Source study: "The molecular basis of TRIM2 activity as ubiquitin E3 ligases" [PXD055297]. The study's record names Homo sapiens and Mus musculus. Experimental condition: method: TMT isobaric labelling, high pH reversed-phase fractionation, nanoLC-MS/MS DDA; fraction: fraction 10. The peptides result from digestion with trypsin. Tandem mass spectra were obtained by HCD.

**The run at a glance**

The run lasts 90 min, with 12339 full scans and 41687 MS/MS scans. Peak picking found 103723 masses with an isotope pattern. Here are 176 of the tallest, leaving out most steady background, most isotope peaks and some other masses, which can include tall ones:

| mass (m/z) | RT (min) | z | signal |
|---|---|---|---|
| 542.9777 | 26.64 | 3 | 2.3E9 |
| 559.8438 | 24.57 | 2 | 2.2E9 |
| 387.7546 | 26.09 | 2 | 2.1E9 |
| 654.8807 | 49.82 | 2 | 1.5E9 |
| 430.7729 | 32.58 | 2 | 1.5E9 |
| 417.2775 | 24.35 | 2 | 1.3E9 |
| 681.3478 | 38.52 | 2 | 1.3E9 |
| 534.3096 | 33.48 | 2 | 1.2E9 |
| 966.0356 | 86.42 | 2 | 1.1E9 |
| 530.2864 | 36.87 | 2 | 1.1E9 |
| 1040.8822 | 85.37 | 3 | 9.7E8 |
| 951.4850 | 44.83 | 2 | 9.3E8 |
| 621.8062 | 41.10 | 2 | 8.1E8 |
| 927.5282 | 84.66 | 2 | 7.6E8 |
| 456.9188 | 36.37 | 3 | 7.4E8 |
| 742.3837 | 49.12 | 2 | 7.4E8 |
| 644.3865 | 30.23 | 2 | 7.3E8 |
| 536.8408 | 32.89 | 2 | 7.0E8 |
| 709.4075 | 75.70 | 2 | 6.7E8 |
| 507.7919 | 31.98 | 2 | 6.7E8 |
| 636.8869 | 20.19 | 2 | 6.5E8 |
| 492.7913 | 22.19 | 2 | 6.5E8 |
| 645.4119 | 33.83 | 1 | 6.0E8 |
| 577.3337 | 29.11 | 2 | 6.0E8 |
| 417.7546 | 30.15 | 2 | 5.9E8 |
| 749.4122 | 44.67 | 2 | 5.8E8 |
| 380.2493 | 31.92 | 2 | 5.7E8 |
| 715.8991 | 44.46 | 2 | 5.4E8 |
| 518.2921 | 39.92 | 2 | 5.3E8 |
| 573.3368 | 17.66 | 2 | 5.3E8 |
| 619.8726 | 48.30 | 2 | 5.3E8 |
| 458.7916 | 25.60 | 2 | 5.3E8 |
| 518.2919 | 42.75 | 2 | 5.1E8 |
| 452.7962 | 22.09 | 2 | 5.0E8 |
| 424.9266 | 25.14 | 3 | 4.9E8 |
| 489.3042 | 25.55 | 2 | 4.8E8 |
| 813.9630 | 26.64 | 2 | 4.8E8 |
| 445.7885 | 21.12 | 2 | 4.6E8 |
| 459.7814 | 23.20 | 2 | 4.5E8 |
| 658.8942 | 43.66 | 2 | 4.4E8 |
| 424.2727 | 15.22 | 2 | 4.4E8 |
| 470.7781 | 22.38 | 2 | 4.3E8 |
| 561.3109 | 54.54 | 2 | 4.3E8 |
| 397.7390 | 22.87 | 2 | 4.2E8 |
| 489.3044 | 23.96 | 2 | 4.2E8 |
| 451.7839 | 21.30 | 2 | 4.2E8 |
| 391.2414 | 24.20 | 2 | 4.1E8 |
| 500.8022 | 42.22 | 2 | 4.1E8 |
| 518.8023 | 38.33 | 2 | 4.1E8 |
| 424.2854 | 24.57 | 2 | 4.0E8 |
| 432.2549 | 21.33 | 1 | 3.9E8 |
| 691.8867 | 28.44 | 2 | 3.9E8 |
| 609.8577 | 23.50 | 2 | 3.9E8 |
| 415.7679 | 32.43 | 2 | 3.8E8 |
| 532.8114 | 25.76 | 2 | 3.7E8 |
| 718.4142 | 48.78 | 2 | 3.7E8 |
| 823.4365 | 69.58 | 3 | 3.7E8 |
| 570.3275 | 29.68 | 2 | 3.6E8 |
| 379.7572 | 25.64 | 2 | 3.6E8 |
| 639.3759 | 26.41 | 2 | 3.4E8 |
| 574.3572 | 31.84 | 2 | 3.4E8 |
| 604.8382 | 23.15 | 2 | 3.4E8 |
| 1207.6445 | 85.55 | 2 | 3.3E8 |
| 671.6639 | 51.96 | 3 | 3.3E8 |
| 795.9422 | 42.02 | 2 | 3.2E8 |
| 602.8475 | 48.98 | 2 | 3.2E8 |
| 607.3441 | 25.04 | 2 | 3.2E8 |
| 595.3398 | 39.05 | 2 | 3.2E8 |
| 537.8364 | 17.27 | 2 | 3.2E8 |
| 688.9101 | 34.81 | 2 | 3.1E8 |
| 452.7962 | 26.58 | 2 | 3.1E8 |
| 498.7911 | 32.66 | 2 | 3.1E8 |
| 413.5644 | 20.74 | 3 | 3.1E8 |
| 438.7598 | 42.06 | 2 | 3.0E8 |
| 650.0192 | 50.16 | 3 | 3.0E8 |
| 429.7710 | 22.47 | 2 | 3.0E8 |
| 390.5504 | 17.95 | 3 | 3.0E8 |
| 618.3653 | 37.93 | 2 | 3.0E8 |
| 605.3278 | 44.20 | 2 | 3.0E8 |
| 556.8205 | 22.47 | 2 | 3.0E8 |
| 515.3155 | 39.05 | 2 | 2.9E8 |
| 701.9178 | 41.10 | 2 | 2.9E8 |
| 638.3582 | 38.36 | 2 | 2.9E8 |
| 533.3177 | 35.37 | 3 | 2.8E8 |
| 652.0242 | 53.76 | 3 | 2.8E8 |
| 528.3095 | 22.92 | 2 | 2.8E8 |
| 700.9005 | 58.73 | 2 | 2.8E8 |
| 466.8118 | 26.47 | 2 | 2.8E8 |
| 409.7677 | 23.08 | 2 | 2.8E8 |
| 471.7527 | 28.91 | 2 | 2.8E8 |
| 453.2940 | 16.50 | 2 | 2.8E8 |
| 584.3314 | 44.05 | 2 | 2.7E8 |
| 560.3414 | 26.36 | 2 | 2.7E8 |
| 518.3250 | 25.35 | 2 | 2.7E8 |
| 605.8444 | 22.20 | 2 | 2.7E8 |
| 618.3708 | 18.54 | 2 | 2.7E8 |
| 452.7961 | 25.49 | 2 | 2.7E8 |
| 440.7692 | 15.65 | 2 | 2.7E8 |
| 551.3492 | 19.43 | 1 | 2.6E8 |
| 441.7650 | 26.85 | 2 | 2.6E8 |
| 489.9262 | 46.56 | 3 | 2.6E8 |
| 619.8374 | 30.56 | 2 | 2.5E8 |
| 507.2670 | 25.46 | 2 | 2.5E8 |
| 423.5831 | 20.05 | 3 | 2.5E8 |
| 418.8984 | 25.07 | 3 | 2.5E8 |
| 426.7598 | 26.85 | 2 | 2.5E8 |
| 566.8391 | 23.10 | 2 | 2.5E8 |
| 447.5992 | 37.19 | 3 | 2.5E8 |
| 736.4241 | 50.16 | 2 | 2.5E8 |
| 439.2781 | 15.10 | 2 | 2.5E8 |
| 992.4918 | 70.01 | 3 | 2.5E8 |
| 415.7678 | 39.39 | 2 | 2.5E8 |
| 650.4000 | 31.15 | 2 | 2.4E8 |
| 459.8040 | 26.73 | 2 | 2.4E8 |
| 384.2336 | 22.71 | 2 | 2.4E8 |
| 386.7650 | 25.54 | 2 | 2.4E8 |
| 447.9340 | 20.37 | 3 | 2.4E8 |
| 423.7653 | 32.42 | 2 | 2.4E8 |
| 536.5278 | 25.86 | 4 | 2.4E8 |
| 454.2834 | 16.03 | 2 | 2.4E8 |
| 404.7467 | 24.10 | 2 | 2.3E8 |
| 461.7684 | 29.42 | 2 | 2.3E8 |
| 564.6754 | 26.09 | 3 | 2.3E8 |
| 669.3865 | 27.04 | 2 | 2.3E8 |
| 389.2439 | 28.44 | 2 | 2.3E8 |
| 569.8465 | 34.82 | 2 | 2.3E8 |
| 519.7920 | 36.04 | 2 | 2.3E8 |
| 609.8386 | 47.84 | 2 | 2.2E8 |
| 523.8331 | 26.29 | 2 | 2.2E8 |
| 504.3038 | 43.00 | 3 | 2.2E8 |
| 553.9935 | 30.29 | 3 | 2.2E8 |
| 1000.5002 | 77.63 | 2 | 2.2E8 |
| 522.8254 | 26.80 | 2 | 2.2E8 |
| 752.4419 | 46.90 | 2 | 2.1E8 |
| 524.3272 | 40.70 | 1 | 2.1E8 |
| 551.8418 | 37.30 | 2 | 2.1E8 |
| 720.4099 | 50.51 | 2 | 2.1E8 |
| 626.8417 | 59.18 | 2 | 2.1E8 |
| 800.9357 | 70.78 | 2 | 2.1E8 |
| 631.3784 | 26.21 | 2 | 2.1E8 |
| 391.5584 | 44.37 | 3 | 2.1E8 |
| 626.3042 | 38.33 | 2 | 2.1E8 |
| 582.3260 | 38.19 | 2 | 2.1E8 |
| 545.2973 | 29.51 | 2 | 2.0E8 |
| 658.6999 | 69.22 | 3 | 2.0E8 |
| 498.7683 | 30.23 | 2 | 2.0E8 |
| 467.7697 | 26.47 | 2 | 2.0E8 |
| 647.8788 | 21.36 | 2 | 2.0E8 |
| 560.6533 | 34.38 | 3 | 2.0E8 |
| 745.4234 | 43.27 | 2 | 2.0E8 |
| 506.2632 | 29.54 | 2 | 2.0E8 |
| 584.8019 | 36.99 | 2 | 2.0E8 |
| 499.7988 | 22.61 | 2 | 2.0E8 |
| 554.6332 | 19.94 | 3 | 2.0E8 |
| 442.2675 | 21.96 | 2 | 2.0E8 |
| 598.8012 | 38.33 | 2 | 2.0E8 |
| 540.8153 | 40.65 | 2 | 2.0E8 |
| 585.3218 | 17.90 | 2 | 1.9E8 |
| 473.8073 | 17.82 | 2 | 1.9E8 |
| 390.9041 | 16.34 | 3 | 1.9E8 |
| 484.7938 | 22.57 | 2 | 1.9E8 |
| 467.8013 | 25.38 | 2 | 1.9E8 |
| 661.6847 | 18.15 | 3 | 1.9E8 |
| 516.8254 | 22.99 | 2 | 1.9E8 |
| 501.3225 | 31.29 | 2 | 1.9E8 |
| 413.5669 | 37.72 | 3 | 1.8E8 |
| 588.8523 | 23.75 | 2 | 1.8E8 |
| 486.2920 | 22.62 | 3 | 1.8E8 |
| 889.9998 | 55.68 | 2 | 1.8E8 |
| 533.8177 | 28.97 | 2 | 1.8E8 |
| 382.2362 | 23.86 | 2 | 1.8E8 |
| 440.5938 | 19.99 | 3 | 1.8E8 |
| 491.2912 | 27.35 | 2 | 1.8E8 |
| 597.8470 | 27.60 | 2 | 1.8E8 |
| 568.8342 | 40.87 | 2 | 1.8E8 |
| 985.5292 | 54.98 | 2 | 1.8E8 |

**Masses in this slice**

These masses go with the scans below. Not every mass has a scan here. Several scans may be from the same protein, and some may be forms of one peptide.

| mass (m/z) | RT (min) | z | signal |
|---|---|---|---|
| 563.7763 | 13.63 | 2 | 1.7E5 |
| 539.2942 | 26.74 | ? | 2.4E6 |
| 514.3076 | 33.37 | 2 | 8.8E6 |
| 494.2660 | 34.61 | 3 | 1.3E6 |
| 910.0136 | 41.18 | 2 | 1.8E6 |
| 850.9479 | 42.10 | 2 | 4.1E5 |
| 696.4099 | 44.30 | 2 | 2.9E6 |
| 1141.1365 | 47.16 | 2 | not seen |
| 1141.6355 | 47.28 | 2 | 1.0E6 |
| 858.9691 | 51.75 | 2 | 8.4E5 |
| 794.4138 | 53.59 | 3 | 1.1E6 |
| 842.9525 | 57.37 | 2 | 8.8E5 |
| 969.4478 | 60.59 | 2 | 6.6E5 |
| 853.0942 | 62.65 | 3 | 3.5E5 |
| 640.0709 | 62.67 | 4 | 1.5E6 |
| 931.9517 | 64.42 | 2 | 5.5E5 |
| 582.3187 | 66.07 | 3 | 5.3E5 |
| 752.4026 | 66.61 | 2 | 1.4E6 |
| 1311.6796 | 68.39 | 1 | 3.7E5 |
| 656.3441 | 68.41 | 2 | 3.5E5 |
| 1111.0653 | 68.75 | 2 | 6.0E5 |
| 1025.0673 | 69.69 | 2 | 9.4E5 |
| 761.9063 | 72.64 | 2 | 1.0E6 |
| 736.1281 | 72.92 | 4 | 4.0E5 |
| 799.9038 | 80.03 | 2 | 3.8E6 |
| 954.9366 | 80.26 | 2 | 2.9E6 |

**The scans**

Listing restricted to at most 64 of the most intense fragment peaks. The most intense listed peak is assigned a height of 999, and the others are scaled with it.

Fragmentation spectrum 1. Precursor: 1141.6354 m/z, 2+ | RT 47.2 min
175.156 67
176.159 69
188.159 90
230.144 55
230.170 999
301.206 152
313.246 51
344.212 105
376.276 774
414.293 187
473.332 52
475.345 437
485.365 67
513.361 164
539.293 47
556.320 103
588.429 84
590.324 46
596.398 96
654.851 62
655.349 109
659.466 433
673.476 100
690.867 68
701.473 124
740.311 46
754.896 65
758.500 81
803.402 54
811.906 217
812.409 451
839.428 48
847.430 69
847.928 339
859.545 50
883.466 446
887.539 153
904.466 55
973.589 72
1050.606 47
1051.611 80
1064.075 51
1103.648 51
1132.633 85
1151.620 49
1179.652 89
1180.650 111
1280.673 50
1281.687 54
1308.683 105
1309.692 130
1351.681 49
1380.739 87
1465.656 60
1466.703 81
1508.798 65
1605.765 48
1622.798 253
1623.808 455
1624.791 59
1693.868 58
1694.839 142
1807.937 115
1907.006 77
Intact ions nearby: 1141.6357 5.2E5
Matches:
1. [TMT6plex]-NK[TMT6plex]GEYEEAQDAIVK[TMT6plex] at M+1 (prob. 99%)
From: DNA mismatch repair protein Msh2 (Msh2, P43247)
Ions assigned: 230.170 -> tag ion, 344.212 -> b1, 376.276 -> y1, 475.345 -> y2, 588.429 -> y3, 654.851 -> b7^2, 655.349 -> b7^2+i, 659.466 -> y4, 673.476 -> a2, 701.473 -> b2, 758.500 -> b3, 803.402 -> b10-NH3^2, 811.906 -> b10^2, 812.409 -> b10^2+i, 847.430 -> b11^2, 847.928 -> b11^2+i, 859.545 -> a4, 887.539 -> b4, 973.589 -> y7, 1050.606 -> b5, 1051.611 -> b5+i, 1132.633 -> parent-NH3^2, 1179.652 -> b6, 1180.650 -> b6+i, 1308.683 -> b7, 1309.692 -> b7+i, 1605.765 -> b10-NH3, 1622.798 -> b10, 1623.808 -> b10+i, 1693.868 -> b11

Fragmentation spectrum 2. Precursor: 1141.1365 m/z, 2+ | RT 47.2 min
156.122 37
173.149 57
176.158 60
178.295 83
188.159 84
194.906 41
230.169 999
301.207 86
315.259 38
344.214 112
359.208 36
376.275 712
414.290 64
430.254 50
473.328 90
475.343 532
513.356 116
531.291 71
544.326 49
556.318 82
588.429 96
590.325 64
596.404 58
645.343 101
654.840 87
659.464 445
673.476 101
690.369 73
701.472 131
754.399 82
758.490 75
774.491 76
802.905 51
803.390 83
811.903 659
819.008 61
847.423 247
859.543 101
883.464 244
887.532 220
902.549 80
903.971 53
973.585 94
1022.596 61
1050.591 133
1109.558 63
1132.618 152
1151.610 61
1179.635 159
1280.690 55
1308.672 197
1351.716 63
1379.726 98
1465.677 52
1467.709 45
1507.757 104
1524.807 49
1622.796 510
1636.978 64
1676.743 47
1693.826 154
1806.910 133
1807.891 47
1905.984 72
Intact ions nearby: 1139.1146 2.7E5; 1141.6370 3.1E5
Matches:
1. [TMT6plex]-NK[TMT6plex]GEYEEAQDAIVK[TMT6plex] (prob. 99%)
From: DNA mismatch repair protein Msh2 (Msh2, P43247)
Ions assigned: 230.169 -> tag ion, 344.214 -> b1, 376.275 -> y1, 475.343 -> y2, 544.326 -> int K[TMT6plex]GE, 588.429 -> y3, 654.840 -> b7^2, 659.464 -> y4, 673.476 -> a2, 690.369 -> b8^2, 701.472 -> b2, 754.399 -> b9^2, 758.490 -> b3, 774.491 -> y5, 802.905 -> b10-H2O^2, 803.390 -> b10-NH3^2, 811.903 -> b10^2, 847.423 -> b11^2, 859.543 -> a4, 887.532 -> b4, 902.549 -> y6, 903.971 -> b12^2, 973.585 -> y7, 1022.596 -> a5, 1050.591 -> b5, 1132.618 -> parent-NH3^2, 1179.635 -> b6, 1280.690 -> a7, 1308.672 -> b7, 1351.716 -> a8, 1379.726 -> b8, 1507.757 -> b9, 1622.796 -> b10, 1693.826 -> b11, 1806.910 -> b12, 1905.984 -> b13

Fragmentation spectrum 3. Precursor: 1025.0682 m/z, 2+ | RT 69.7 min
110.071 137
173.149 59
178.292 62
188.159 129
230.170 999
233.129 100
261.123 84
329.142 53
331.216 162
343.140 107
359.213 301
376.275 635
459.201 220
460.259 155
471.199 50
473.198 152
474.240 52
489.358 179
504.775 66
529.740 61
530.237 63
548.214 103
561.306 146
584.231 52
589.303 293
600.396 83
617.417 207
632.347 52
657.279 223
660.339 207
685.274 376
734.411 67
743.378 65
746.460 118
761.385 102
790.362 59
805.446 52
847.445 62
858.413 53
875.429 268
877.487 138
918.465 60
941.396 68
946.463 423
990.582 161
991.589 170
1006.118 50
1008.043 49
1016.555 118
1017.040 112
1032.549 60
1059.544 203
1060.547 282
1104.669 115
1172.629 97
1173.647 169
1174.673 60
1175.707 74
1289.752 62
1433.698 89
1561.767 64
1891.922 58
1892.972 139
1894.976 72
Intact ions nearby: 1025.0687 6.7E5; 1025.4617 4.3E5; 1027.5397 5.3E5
Matches:
1. [TMT6plex]-ETEATNAILMEQIK[TMT6plex] (prob. 99%)
From: GRIP and coiled-coil domain-containing protein 2 (Gcc2, Q8CHG3)
Ions assigned: 230.170 -> tag ion, 331.216 -> a1, 359.213 -> b1, 376.275 -> y1, 460.259 -> b2, 489.358 -> y2, 561.306 -> a3, 589.303 -> b3, 600.396 -> y3-NH3, 617.417 -> y3, 632.347 -> a4, 660.339 -> b4, 743.378 -> b5-H2O, 746.460 -> y4, 761.385 -> b5, 875.429 -> b6, 918.465 -> a7, 946.463 -> b7, 990.582 -> y6, 991.589 -> y6+i, 1016.555 -> parent-NH3^2, 1059.544 -> b8, 1172.629 -> b9

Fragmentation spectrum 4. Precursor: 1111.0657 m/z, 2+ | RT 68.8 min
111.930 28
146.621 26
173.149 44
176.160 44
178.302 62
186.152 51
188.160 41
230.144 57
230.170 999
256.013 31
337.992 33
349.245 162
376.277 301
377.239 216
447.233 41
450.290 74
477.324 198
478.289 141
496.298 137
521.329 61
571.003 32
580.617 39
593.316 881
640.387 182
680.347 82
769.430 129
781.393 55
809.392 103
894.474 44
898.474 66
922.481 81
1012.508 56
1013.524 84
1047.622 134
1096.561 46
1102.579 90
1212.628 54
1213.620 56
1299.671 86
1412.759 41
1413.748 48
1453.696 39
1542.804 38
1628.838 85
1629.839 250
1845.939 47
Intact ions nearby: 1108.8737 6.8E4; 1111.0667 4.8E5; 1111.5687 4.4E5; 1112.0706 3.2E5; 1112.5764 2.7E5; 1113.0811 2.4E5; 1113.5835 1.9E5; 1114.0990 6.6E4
Matches:
1. [TMT6plex]-FTN[Deamidated]SELSSLNEEYTK[TMT6plex] (prob. 99%)
From: DNA mismatch repair protein Msh2 (Msh2, P43247)
Ions assigned: 230.170 -> tag ion, 349.245 -> a1, 376.277 -> y1, 377.239 -> b1, 450.290 -> a2, 477.324 -> y2, 478.289 -> b2, 593.316 -> b3, 640.387 -> y3, 680.347 -> b4, 769.430 -> y4, 781.393 -> a5, 809.392 -> b5, 894.474 -> a6, 898.474 -> y5, 922.481 -> b6, 1012.508 -> y6, 1212.628 -> y8, 1299.671 -> y9, 1412.759 -> y10, 1628.838 -> y12

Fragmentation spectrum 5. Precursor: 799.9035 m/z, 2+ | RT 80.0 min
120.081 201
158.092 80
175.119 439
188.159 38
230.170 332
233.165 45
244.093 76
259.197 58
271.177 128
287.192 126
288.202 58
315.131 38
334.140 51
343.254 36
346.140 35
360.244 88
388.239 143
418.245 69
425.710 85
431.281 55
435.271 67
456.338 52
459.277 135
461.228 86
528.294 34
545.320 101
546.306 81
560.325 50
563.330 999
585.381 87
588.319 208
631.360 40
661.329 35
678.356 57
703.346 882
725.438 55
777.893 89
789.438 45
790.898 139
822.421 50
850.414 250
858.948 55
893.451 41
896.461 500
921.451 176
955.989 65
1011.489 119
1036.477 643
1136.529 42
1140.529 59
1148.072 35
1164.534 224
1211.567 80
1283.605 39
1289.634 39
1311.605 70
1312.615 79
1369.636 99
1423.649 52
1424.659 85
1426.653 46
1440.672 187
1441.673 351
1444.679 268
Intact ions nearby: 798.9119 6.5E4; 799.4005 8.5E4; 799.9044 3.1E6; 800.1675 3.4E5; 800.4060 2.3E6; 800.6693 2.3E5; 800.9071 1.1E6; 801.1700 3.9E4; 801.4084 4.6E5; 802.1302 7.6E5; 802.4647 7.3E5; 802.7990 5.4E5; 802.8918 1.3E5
Matches:
1. [TMT6plex]-GTAEDFADQFLR (prob. 99%)
From: Surfeit locus protein 4 (Surf4, Q64310)
Ions assigned: 120.081 -> Imm-F, 158.092 -> y1-NH3, 175.119 -> y1, 230.170 -> tag ion, 244.093 -> int DQ, 259.197 -> a1, 271.177 -> y2-NH3, 287.192 -> b1, 288.202 -> y2, 315.131 -> int ADQ, 334.140 -> int DFA, 360.244 -> a2, 388.239 -> b2, 418.245 -> y3-NH3, 431.281 -> a3, 435.271 -> y3, 459.277 -> b3, 545.320 -> y4-H2O, 546.306 -> y4-NH3, 560.325 -> a4, 563.330 -> y4, 588.319 -> b4, 661.329 -> y5-NH3, 678.356 -> y5, 703.346 -> b5, 790.898 -> parent-H2O^2, 822.421 -> a6, 850.414 -> b6, 893.451 -> a7, 896.461 -> y7, 921.451 -> b7, 1011.489 -> y8, 1036.477 -> b8, 1140.529 -> y9, 1164.534 -> b9, 1211.567 -> y10, 1283.605 -> a10, 1311.605 -> b10, 1312.615 -> y11

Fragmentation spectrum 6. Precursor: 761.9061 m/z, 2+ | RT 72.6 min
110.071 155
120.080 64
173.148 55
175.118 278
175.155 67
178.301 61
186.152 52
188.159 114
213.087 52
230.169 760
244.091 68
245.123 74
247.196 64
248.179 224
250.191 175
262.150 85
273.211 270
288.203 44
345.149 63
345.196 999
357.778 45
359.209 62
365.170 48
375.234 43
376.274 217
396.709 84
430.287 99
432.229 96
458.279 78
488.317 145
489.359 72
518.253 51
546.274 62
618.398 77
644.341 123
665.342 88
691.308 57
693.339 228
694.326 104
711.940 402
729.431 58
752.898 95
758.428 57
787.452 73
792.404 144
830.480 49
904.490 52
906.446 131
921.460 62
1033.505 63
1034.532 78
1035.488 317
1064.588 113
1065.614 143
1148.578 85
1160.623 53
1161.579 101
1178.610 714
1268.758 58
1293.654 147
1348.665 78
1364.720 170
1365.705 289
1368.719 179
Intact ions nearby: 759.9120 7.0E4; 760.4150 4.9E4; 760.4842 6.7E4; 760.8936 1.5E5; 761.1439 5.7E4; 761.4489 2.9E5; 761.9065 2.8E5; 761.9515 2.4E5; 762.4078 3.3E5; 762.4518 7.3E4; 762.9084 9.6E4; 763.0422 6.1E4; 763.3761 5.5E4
Matches:
1. [TMT6plex]-N[Deamidated]NSFVNEIISR (prob. 98%)
From: DNA mismatch repair protein Msh2 (Msh2, P43247)
Ions assigned: 120.080 -> Imm-F, 175.118 -> y1, 230.169 -> tag ion, 244.091 -> int NE, 245.123 -> y2-NH3, 262.150 -> y2, 345.196 -> b1, 375.234 -> y3, 488.317 -> y4, 546.274 -> b3, 665.342 -> a4, 693.339 -> b4, 752.898 -> parent-H2O^2, 792.404 -> b5, 830.480 -> y7, 906.446 -> b6, 1035.488 -> b7, 1148.578 -> b8, 1161.579 -> y10-NH3, 1178.610 -> y10

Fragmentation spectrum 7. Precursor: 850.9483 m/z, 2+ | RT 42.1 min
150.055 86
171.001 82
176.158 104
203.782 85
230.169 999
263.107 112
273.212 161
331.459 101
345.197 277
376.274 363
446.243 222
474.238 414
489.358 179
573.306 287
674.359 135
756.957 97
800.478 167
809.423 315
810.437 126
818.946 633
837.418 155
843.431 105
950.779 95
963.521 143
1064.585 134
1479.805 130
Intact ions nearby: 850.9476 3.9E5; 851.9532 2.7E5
Matches:
1. [TMT6plex]-DEVTYM[Oxidation]NNLK[TMT6plex] (prob. 99%)
From: GRIP and coiled-coil domain-containing protein 2 (Gcc2, Q8CHG3)
Ions assigned: 230.169 -> tag ion, 345.197 -> b1, 376.274 -> y1, 446.243 -> a2, 474.238 -> b2, 489.358 -> y2, 573.306 -> b3, 674.359 -> b4, 800.478 -> y5-CH4SO, 809.423 -> a5, 818.946 -> parent-CH4SO^2, 837.418 -> b5, 1064.585 -> y7-CH4SO

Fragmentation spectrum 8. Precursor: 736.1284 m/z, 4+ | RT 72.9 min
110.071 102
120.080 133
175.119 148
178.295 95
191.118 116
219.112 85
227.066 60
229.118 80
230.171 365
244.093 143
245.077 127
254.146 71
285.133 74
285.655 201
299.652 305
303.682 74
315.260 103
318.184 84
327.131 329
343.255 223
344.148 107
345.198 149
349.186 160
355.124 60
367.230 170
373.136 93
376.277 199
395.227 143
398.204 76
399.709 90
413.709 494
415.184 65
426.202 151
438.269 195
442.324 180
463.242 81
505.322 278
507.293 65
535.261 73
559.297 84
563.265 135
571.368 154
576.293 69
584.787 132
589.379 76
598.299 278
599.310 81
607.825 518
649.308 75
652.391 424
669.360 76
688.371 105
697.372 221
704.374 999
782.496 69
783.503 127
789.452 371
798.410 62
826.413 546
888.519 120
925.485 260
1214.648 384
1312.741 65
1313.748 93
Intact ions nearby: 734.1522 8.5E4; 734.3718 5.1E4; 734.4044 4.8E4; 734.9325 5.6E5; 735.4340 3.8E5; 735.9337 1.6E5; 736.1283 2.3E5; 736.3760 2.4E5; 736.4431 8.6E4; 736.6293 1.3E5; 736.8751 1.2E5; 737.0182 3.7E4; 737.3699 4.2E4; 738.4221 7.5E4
Matches:
1. [TMT6plex]-HAC[Carbamidomethyl]VEVQDEVAFIPNDVHFEK[TMT6plex] (prob. 99%)
From: DNA mismatch repair protein Msh2 (Msh2, P43247)
Ions assigned: 110.071 -> Imm-H, 120.080 -> Imm-F, 191.118 -> int AF-CO, 219.112 -> int AF, 227.066 -> int DE-H2O, 229.118 -> int VE, 230.171 -> tag ion, 244.093 -> int QD, 245.077 -> int DE, 299.652 -> b3^2, 318.184 -> y3-NH3^2, 327.131 -> int PND, 344.148 -> int DEV, 349.186 -> b4^2, 355.124 -> int QDE-H2O, 367.230 -> b1, 373.136 -> int QDE, 376.277 -> y1, 395.227 -> y4^2, 413.709 -> b5^2, 415.184 -> int DEVA, 426.202 -> int PNDV, 438.269 -> b2, 463.242 -> b6^2, 505.322 -> y2, 559.297 -> y7^2, 584.787 -> b8^2, 598.299 -> b3, 599.310 -> y8-NH3^2, 607.825 -> y8^2, 649.308 -> b9^2, 652.391 -> y3, 697.372 -> b4, 789.452 -> y4, 826.413 -> b5, 888.519 -> y5, 925.485 -> b6, 1214.648 -> y8

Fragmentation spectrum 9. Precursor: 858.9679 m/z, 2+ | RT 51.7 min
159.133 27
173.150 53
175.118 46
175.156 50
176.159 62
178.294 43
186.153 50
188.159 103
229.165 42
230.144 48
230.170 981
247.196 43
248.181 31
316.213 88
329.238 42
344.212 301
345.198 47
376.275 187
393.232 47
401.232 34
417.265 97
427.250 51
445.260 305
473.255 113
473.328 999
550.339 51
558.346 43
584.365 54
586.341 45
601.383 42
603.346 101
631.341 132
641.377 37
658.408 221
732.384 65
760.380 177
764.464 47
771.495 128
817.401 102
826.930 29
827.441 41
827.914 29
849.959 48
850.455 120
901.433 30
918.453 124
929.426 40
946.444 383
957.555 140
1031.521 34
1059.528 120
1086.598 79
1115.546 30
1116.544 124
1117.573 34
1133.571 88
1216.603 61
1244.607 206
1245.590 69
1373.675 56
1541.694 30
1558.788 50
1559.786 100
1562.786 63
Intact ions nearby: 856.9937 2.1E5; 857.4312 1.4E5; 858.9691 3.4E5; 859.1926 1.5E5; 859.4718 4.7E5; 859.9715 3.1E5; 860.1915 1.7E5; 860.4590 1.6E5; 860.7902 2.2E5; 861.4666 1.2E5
Matches:
1. [TMT6plex]-NTWEGEIGQPK[TMT6plex] (prob. 99%)
From: Zinc finger protein 318 (Znf318, Q99PP2)
Ions assigned: 230.170 -> tag ion, 344.212 -> b1, 376.275 -> y1, 417.265 -> a2, 427.250 -> b2-H2O, 445.260 -> b2, 473.328 -> y2, 584.365 -> y3-NH3, 601.383 -> y3, 603.346 -> a3, 631.341 -> b3, 641.377 -> y4-NH3, 658.408 -> y4, 732.384 -> a4, 760.380 -> b4, 771.495 -> y5, 817.401 -> b5, 849.959 -> parent-H2O^2, 850.455 -> parent-NH3^2, 918.453 -> a6, 929.426 -> b6-NH3, 946.444 -> b6, 957.555 -> y7, 1059.528 -> b7, 1086.598 -> y8, 1116.544 -> b8, 1244.607 -> b9

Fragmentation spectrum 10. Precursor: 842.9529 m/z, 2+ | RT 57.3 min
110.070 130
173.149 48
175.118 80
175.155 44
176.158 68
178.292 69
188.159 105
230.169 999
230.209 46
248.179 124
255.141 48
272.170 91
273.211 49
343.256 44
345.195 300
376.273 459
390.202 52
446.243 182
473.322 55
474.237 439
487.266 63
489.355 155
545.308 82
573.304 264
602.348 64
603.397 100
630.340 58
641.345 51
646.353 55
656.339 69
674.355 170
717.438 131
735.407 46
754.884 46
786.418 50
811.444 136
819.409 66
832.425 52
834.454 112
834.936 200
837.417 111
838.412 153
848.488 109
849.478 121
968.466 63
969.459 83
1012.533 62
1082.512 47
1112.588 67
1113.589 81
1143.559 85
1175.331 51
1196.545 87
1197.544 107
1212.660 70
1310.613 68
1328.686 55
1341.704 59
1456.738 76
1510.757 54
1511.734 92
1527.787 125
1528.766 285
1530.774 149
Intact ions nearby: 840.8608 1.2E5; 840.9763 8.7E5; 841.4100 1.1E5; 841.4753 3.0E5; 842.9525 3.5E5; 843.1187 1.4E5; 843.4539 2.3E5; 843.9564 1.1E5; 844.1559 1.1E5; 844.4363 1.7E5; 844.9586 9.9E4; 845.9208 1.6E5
Compared with scan 7, this peptide measures about 15.99 Da lighter. Recurring here: that scan's b1, b2, b3, b4, b5, y1 and y2.
Matches:
1. [TMT6plex]-DEVTYMNNLK[TMT6plex] (prob. 99%)
From: GRIP and coiled-coil domain-containing protein 2 (Gcc2, Q8CHG3)
Ions assigned: 230.169 -> tag ion, 345.195 -> b1, 376.273 -> y1, 446.243 -> a2, 474.237 -> b2, 489.355 -> y2, 545.308 -> a3, 573.304 -> b3, 603.397 -> y3, 646.353 -> a4, 656.339 -> b4-H2O, 674.355 -> b4, 717.438 -> y4, 819.409 -> b5-H2O, 834.454 -> parent-NH3^2, 837.417 -> b5, 848.488 -> y5, 968.466 -> b6, 1082.512 -> b7, 1112.588 -> y7, 1113.589 -> y7+i, 1196.545 -> b8, 1197.544 -> b8+i

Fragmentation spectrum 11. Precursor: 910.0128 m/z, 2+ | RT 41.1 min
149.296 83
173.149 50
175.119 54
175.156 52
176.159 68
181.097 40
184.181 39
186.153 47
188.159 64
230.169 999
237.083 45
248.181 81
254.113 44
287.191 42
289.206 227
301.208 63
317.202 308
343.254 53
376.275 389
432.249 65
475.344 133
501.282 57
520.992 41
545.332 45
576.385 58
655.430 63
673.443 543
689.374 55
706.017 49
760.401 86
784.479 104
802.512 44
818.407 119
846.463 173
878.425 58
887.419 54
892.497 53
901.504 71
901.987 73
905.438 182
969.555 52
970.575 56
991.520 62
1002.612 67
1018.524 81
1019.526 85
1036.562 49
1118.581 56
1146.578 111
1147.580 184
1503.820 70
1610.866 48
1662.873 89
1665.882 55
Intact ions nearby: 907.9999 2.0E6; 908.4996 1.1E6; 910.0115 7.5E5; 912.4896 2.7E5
Matches:
1. [TMT6plex]-SPSSTESLQPTVK[TMT6plex] (prob. 99%)
From: Zinc finger protein 318 (Znf318, Q99PP2)
Ions assigned: 230.169 -> tag ion, 289.206 -> a1, 317.202 -> b1, 376.275 -> y1, 475.344 -> y2, 501.282 -> b3, 576.385 -> y3, 655.430 -> y4-H2O, 673.443 -> y4, 784.479 -> y5-NH3, 818.407 -> b6, 901.504 -> parent-NH3^2, 905.438 -> b7, 1018.524 -> b8, 1019.526 -> b8+i, 1118.581 -> a9, 1146.578 -> b9

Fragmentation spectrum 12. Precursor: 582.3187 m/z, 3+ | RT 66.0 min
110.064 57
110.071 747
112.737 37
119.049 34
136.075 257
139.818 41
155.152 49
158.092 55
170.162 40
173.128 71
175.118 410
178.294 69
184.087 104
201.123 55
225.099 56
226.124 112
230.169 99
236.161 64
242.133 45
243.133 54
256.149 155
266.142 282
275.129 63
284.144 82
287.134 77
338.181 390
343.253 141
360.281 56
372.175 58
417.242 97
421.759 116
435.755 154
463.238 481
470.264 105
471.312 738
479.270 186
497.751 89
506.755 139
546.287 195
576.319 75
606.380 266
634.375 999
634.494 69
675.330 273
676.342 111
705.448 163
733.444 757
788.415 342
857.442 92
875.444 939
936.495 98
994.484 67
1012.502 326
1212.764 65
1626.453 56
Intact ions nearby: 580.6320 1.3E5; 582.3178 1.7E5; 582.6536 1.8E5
Matches:
1. [TMT6plex]-IQYVHSLEELER (prob. 99%)
From: Caytaxin (Atcay, Q8BHE3)
Ions assigned: 110.071 -> Imm-H, 136.075 -> Imm-Y, 158.092 -> y1-NH3, 173.128 -> int SL-CO, 175.118 -> y1, 201.123 -> int SL, 225.099 -> int HS, 230.169 -> tag ion, 243.133 -> int LE, 287.134 -> y2-NH3, 338.181 -> int HSL, 343.253 -> b1, 372.175 -> int LEE, 417.242 -> y3, 435.755 -> b5^2, 470.264 -> b6-H2O^2, 471.312 -> b2, 479.270 -> b6^2, 497.751 -> y8-H2O^2, 506.755 -> y8^2, 546.287 -> y4, 576.319 -> parent-H2O^3, 606.380 -> a3, 634.375 -> b3, 675.330 -> y5, 705.448 -> a4, 733.444 -> b4, 788.415 -> y6, 857.442 -> y7-H2O, 875.444 -> y7, 994.484 -> y8-H2O, 1012.502 -> y8

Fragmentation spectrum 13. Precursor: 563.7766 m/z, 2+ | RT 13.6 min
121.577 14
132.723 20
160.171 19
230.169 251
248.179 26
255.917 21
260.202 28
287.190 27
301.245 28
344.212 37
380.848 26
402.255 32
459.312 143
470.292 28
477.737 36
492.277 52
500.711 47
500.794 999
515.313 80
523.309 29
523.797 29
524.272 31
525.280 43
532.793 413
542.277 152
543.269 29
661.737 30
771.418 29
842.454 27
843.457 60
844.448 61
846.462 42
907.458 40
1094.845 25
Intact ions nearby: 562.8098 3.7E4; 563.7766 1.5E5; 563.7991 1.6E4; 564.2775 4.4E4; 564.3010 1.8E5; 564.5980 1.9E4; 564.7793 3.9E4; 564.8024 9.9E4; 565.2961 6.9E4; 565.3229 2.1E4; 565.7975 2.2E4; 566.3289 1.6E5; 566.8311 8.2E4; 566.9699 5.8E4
Matches: no peptide assigned

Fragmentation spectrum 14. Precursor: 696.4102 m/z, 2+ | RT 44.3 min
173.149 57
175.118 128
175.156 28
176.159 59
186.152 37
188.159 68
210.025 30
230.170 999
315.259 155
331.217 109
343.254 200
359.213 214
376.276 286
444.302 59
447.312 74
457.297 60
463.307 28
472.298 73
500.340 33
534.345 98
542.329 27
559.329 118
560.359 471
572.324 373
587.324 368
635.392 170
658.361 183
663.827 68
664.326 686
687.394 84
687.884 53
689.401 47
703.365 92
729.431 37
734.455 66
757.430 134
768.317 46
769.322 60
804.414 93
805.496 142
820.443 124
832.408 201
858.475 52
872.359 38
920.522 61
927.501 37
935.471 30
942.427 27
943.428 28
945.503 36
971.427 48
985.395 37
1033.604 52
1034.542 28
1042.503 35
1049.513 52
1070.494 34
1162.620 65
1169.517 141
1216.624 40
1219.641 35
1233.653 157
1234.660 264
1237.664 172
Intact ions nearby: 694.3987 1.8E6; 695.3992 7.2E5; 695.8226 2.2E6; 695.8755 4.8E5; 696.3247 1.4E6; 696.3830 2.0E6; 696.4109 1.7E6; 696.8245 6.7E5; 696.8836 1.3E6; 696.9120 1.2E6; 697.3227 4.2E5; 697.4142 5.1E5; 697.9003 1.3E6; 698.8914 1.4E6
Matches:
1. [TMT6plex]-ELDAVTSAK[TMT6plex] (prob. 99%)
From: GRIP and coiled-coil domain-containing protein 2 (Gcc2, Q8CHG3)
Ions assigned: 230.170 -> tag ion, 331.217 -> a1, 359.213 -> b1, 376.276 -> y1, 444.302 -> a2, 447.312 -> y2, 472.298 -> b2, 534.345 -> y3, 559.329 -> a3, 587.324 -> b3, 635.392 -> y4, 658.361 -> b4, 729.431 -> a5, 734.455 -> y5, 757.430 -> b5, 805.496 -> y6, 858.475 -> b6, 920.522 -> y7, 927.501 -> b7-H2O, 945.503 -> b7, 1033.604 -> y8

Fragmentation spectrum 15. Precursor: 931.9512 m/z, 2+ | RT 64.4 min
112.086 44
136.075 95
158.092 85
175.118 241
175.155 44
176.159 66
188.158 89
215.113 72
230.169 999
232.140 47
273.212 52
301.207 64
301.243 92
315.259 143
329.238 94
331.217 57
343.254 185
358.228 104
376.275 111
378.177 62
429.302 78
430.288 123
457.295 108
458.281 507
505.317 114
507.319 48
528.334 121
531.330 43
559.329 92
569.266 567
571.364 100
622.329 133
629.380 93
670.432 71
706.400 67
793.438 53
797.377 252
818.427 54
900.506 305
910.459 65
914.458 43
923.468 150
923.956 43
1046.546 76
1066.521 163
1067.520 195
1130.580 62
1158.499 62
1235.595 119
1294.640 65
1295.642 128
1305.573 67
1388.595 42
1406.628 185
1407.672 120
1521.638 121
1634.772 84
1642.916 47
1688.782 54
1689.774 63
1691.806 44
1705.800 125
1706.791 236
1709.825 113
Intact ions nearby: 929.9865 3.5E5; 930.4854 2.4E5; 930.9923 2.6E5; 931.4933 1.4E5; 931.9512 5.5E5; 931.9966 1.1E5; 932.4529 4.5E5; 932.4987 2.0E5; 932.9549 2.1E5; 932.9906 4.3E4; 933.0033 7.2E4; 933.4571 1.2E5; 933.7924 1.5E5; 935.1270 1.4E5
Matches:
1. [TMT6plex]-LDTFSSADLDSSYGR (prob. 99%)
From: Transcriptional repressor scratch 1 (Scrt1, Q99M85)
Ions assigned: 112.086 -> Imm-R-NH3, 136.075 -> Imm-Y, 158.092 -> y1-NH3, 175.118 -> y1, 215.113 -> y2-NH3, 230.169 -> tag ion, 232.140 -> y2, 315.259 -> a1, 343.254 -> b1, 378.177 -> y3-NH3, 430.288 -> a2, 458.281 -> b2, 531.330 -> a3, 559.329 -> b3, 569.266 -> y5, 706.400 -> b4, 793.438 -> b5, 797.377 -> y7, 1066.521 -> b8, 1067.520 -> b8+i, 1294.640 -> b10, 1388.595 -> y13-NH3, 1688.782 -> b14, 1689.774 -> b14+i

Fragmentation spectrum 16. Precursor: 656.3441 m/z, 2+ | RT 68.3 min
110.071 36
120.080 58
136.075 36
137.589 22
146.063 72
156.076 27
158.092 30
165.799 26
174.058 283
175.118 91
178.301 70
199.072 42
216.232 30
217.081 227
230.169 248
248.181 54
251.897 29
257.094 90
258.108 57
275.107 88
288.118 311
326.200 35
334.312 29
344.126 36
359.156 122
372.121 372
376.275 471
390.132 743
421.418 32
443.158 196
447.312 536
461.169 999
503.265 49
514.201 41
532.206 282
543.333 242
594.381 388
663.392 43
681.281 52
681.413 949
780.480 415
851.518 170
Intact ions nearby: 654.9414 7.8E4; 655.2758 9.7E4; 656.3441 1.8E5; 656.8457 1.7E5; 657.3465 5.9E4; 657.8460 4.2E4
Matches:
1. [Acetyl]-MTDAAVSFAK[TMT6plex] (prob. 99%)
From: ADP/ATP translocase 2 (Slc25a5, P51881)
Ions assigned: 120.080 -> Imm-F, 146.063 -> a1, 174.058 -> b1, 199.072 -> int TD-H2O, 217.081 -> int TD, 230.169 -> tag ion, 257.094 -> b2-H2O, 258.108 -> int DAA, 275.107 -> b2, 288.118 -> int TDA, 359.156 -> int TDAA, 372.121 -> b3-H2O, 376.275 -> y1, 390.132 -> b3, 443.158 -> b4-H2O, 447.312 -> y2, 461.169 -> b4, 514.201 -> b5-H2O, 532.206 -> b5, 594.381 -> y3, 681.413 -> y4, 780.480 -> y5, 851.518 -> y6

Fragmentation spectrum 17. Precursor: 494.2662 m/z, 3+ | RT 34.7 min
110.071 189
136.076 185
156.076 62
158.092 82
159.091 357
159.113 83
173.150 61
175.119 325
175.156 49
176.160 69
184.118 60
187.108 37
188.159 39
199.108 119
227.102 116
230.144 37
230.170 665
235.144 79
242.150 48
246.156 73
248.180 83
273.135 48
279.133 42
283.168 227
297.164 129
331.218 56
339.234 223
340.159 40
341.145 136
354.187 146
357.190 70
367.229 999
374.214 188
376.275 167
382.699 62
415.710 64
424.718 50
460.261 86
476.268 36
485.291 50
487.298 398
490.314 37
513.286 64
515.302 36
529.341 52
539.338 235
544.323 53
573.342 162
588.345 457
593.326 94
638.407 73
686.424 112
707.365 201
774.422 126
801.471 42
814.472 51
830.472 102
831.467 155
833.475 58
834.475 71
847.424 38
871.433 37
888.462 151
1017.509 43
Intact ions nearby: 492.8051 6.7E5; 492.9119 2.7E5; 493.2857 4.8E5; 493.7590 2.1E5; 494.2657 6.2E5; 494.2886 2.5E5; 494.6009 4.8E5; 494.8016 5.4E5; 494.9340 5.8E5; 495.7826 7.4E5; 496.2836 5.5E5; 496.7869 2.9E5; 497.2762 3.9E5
Matches:
1. [TMT6plex]-HPENWTLQAR (prob. 99%)
From: Uncharacterized protein (2310061I04Rik, Q3UM69)
Ions assigned: 110.071 -> Imm-H, 158.092 -> y1-NH3, 159.091 -> Imm-W, 175.119 -> y1, 184.118 -> b1^2, 199.108 -> int PE-CO, 227.102 -> int PE, 230.170 -> tag ion, 242.150 -> int LQ, 246.156 -> y2, 297.164 -> b3^2, 339.234 -> a1, 341.145 -> int PEN, 354.187 -> b4^2, 357.190 -> y3-NH3, 367.229 -> b1, 374.214 -> y3, 487.298 -> y4, 588.345 -> y5, 593.326 -> b3, 707.365 -> b4, 774.422 -> y6, 871.433 -> y7-NH3, 888.462 -> y7, 1017.509 -> y8

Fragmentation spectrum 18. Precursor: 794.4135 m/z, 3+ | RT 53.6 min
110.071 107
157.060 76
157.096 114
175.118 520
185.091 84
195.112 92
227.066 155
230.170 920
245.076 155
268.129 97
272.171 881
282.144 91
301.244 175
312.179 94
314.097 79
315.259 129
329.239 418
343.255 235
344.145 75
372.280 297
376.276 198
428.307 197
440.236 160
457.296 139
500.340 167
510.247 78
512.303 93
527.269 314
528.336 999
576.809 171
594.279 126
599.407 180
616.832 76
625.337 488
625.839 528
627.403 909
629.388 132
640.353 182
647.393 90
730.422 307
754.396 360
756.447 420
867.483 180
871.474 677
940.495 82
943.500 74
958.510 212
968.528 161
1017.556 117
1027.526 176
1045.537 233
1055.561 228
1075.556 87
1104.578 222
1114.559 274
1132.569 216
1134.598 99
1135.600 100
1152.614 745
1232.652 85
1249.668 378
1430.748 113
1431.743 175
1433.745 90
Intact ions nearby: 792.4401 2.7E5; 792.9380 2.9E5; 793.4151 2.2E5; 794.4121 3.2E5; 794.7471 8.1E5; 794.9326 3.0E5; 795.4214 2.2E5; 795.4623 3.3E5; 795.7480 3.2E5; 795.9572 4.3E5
Matches:
1. [TMT6plex]-LGGAVEDSSSPPSTLNLSGAHR (prob. 99%)
From: Caytaxin (Atcay, Q8BHE3)
Ions assigned: 110.071 -> Imm-H, 157.096 -> int SP-CO, 175.118 -> y1, 185.091 -> int SP, 195.112 -> int PP, 227.066 -> int ED-H2O, 230.170 -> tag ion, 245.076 -> int ED, 282.144 -> int SPP, 312.179 -> y2, 315.259 -> a1, 343.255 -> b1, 344.145 -> int VED, 372.280 -> a2, 440.236 -> y4, 457.296 -> b3, 500.340 -> a4, 510.247 -> y5-NH3, 527.269 -> y5, 528.336 -> b4, 576.809 -> y11^2, 599.407 -> a5, 625.337 -> y12^2, 625.839 -> y12^2+i, 627.403 -> b5, 640.353 -> y6, 754.396 -> y7, 756.447 -> b6, 867.483 -> y8, 871.474 -> b7, 940.495 -> b8-H2O, 958.510 -> b8, 968.528 -> y9, 1027.526 -> b9-H2O, 1045.537 -> b9, 1055.561 -> y10, 1104.578 -> a10, 1114.559 -> b10-H2O, 1132.569 -> b10, 1134.598 -> y11-H2O, 1135.600 -> y11-H2O+i, 1152.614 -> y11, 1249.668 -> y12

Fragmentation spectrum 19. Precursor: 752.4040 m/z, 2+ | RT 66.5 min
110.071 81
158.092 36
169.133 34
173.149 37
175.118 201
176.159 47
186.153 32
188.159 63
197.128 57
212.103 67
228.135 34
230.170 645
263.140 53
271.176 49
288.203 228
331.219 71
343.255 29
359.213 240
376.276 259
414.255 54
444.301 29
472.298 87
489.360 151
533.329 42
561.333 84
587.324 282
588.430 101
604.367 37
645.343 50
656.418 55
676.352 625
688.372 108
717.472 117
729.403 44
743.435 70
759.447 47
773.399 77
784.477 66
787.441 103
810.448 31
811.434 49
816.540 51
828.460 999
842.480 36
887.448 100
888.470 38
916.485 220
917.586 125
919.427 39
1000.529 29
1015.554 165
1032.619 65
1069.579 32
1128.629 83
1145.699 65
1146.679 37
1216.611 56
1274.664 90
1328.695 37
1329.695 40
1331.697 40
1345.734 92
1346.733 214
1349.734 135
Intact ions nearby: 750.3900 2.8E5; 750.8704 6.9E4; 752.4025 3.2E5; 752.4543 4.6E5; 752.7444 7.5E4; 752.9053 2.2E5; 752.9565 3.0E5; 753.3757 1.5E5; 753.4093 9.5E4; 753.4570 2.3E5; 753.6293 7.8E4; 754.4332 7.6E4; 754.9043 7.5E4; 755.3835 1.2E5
Matches:
1. [TMT6plex]-PSFDPNLSELR (prob. 99%)
From: DNA mismatch repair protein Msh2 (Msh2, P43247)
Ions assigned: 158.092 -> y1-NH3, 175.118 -> y1, 230.170 -> tag ion, 271.176 -> y2-NH3, 288.203 -> y2, 414.255 -> b2, 533.329 -> a3, 561.333 -> b3, 676.352 -> b4, 773.399 -> b5, 810.448 -> y7-H2O, 811.434 -> y7-NH3, 828.460 -> y7, 887.448 -> b6, 1000.529 -> b7, 1216.611 -> b9, 1329.695 -> b10

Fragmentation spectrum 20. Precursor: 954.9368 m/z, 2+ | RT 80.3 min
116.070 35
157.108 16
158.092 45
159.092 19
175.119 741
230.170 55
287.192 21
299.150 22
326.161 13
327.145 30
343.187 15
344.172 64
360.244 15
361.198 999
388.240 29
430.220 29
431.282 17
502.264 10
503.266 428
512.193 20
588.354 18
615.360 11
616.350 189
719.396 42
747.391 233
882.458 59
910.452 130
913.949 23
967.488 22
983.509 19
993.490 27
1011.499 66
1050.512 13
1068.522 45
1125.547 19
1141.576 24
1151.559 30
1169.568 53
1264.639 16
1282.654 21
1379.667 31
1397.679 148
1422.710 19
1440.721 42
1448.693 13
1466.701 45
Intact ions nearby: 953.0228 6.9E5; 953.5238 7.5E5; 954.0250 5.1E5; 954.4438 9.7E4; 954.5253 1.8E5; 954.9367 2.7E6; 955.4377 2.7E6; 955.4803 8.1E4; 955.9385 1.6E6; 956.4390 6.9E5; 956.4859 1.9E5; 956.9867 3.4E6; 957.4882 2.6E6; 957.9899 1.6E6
Matches:
1. [TMT6plex]-GTDIMYTGTLDC[Trioxidation]WR (prob. 90%)
From: ADP/ATP translocase 2 (Slc25a5, P51881)
Ions assigned: 157.108 -> y1-H2O, 158.092 -> y1-NH3, 159.092 -> Imm-W, 175.119 -> y1, 230.170 -> tag ion, 287.192 -> b1, 343.187 -> y2-H2O, 344.172 -> y2-NH3, 360.244 -> a2, 361.198 -> y2, 388.240 -> b2, 503.266 -> b3, 512.193 -> y3, 588.354 -> a4, 616.350 -> b4, 719.396 -> a5, 747.391 -> b5, 882.458 -> a6, 910.452 -> b6, 983.509 -> a7, 993.490 -> b7-H2O, 1011.499 -> b7, 1050.512 -> b8-H2O, 1068.522 -> b8, 1141.576 -> a9, 1151.559 -> b9-H2O, 1169.568 -> b9, 1264.639 -> b10-H2O, 1282.654 -> b10, 1379.667 -> b11-H2O, 1397.679 -> b11

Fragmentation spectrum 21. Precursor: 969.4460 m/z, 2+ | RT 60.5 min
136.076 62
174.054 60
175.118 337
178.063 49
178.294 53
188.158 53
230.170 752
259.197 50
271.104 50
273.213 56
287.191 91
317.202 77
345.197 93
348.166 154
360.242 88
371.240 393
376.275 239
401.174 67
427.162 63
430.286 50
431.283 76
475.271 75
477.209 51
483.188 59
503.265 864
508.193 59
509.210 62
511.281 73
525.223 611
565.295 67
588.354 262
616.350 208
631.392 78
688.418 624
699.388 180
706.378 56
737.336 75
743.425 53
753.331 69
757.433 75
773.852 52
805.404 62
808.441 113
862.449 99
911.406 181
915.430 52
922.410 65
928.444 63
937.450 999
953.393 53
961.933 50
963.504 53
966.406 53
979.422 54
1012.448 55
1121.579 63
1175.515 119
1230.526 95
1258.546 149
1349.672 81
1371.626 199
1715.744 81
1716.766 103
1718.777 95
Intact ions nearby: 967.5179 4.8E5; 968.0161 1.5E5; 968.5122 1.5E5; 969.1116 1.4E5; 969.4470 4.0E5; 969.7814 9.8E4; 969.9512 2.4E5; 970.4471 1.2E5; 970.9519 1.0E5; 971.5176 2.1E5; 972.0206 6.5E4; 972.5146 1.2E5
Against scan 20, this peptide measures about 29.02 Da heavier. The peaks in common include scan 20's b1, b3, b4 and y1.
Matches:
1. [TMT6plex]-GTDIM[Oxidation]YTGTLDC[Carbamidomethyl]W[Trp->Kynurenin]R (prob. 90%)
From: ADP/ATP translocase 2 (Slc25a5, P51881)
Ions assigned: 136.076 -> Imm-Y, 175.118 -> y1, 230.170 -> tag ion, 259.197 -> a1, 287.191 -> b1, 348.166 -> y2-NH3, 360.242 -> a2, 475.271 -> a3, 503.265 -> b3, 508.193 -> y3-NH3, 525.223 -> y3, 588.354 -> a4, 616.350 -> b4, 699.388 -> b5-CH4SO, 753.331 -> y5, 862.449 -> b6-CH4SO, 911.406 -> y7, 937.450 -> parent-CH4SO^2, 1012.448 -> y8, 1175.515 -> y9, 1258.546 -> y10-CH4SO, 1349.672 -> b11-CH4SO, 1371.626 -> y11-CH4SO

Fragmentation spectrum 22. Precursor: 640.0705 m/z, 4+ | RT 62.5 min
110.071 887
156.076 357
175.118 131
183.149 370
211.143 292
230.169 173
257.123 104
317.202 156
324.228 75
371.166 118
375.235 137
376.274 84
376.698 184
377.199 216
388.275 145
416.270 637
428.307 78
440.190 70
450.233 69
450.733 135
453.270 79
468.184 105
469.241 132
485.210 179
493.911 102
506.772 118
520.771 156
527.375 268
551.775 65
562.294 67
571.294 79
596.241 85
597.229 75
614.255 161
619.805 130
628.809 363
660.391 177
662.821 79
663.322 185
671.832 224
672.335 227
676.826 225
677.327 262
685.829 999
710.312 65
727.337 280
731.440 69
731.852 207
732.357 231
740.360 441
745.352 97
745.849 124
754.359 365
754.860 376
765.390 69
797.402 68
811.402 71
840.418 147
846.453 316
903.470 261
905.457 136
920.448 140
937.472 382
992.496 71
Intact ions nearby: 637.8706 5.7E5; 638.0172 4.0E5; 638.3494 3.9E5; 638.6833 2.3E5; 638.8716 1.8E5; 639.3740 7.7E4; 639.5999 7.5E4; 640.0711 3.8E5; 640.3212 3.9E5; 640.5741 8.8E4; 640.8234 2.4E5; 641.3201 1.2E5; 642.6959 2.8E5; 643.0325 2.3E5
Matches:
1. [TMT6plex]-SVPFADGHTDNHLPLLENNTH (prob. 99%)
From: Endoplasmic reticulum-Golgi intermediate compartment protein 2 (Ergic2, Q9CR89)
Ions assigned: 110.071 -> Imm-H, 156.076 -> y1, 183.149 -> int LP-CO, 211.143 -> int LP, 230.169 -> tag ion, 257.123 -> y2, 317.202 -> b1, 324.228 -> int LPL, 371.166 -> y3, 388.275 -> a2, 416.270 -> b2, 453.270 -> int PLLE, 468.184 -> y4-NH3, 469.241 -> y8^2, 485.210 -> y4, 520.771 -> b8^2, 562.294 -> b9-H2O^2, 571.294 -> b9^2, 596.241 -> y5-H2O, 597.229 -> y5-NH3, 614.255 -> y5, 619.805 -> b10-H2O^2, 628.809 -> b10^2, 660.391 -> b4, 676.826 -> b11-H2O^2, 677.327 -> b11-H2O^2+i, 685.829 -> b11^2, 710.312 -> y6-NH3, 727.337 -> y6, 745.352 -> b12-H2O^2, 745.849 -> b12-NH3^2, 754.359 -> b12^2, 754.860 -> b12^2+i, 840.418 -> y7, 846.453 -> b6, 903.470 -> b7, 920.448 -> y8-NH3, 937.472 -> y8

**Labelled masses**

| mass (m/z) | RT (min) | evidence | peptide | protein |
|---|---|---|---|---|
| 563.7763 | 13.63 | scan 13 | unknown | - |
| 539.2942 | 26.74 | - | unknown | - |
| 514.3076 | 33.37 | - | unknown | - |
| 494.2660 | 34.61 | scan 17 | [TMT6plex]-HPENWTLQAR | Uncharacterized protein (Q3UM69) |
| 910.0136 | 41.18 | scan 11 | [TMT6plex]-SPSSTESLQPTVK[TMT6plex] | Znf318 |
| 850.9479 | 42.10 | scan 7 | [TMT6plex]-DEVTYM[Oxidation]NNLK[TMT6plex] | Gcc2 |
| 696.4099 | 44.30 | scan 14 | [TMT6plex]-ELDAVTSAK[TMT6plex] | Gcc2 |
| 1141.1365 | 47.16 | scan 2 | [TMT6plex]-NK[TMT6plex]GEYEEAQDAIVK[TMT6plex] | Msh2 |
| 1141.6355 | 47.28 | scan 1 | [TMT6plex]-NK[TMT6plex]GEYEEAQDAIVK[TMT6plex] at M+1 | Msh2 |
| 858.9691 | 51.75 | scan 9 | [TMT6plex]-NTWEGEIGQPK[TMT6plex] | Znf318 |
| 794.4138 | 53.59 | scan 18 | [TMT6plex]-LGGAVEDSSSPPSTLNLSGAHR | Atcay |
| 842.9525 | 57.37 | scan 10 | [TMT6plex]-DEVTYMNNLK[TMT6plex] | Gcc2 |
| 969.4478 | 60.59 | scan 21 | [TMT6plex]-GTDIM[Oxidation]YTGTLDC[Carbamidomethyl]W[Trp->Kynurenin]R | Slc25a5 |
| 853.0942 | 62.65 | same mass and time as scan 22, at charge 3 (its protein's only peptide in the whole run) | [TMT6plex]-SVPFADGHTDNHLPLLENNTH | Ergic2 (rests on one peptide) |
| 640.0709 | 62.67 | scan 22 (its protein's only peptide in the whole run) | [TMT6plex]-SVPFADGHTDNHLPLLENNTH | Ergic2 (rests on one peptide) |
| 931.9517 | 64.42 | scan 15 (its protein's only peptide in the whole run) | [TMT6plex]-LDTFSSADLDSSYGR | Scrt1 (rests on one peptide) |
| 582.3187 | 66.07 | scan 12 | [TMT6plex]-IQYVHSLEELER | Atcay |
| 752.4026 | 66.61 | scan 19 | [TMT6plex]-PSFDPNLSELR | Msh2 |
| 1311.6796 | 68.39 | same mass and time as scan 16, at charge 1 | [Acetyl]-MTDAAVSFAK[TMT6plex] | Slc25a5 |
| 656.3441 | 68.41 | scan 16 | [Acetyl]-MTDAAVSFAK[TMT6plex] | Slc25a5 |
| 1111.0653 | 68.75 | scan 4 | [TMT6plex]-FTN[Deamidated]SELSSLNEEYTK[TMT6plex] | Msh2 |
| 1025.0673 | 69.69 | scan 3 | [TMT6plex]-ETEATNAILMEQIK[TMT6plex] | Gcc2 |
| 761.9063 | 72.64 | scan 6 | [TMT6plex]-N[Deamidated]NSFVNEIISR | Msh2 |
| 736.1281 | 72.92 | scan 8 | [TMT6plex]-HAC[Carbamidomethyl]VEVQDEVAFIPNDVHFEK[TMT6plex] | Msh2 |
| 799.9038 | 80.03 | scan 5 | [TMT6plex]-GTAEDFADQFLR | Surf4 |
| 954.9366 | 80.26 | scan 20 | [TMT6plex]-GTDIMYTGTLDC[Trioxidation]WR | Slc25a5 |

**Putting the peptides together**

- Scans 1, 2, 4, 6, 8 and 19: 5 peptides of DNA mismatch repair protein Msh2 (Msh2, P43247). These scans cover residues 472-482, 551-579, 639-659 and 919-929 of its 935 residues.
- Scans 3, 7, 10 and 14: 3 peptides of GRIP and coiled-coil domain-containing protein 2 (Gcc2, Q8CHG3). These scans cover residues 348-357, 837-845 and 1577-1590 of its 1680 residues.
- Scans 9 and 11: 2 peptides of Zinc finger protein 318 (Znf318, Q99PP2). These scans cover residues 1059-1071 and 1839-1849 of its 2237 residues.
- Scans 12 and 18: 2 peptides of Caytaxin (Atcay, Q8BHE3). These scans cover residues 37-58 and 296-307 of its 372 residues.
- Scans 16, 20 and 21: 2 peptides of ADP/ATP translocase 2 (Slc25a5, P51881). These scans cover residues 1-10 and 246-259 of its 298 residues.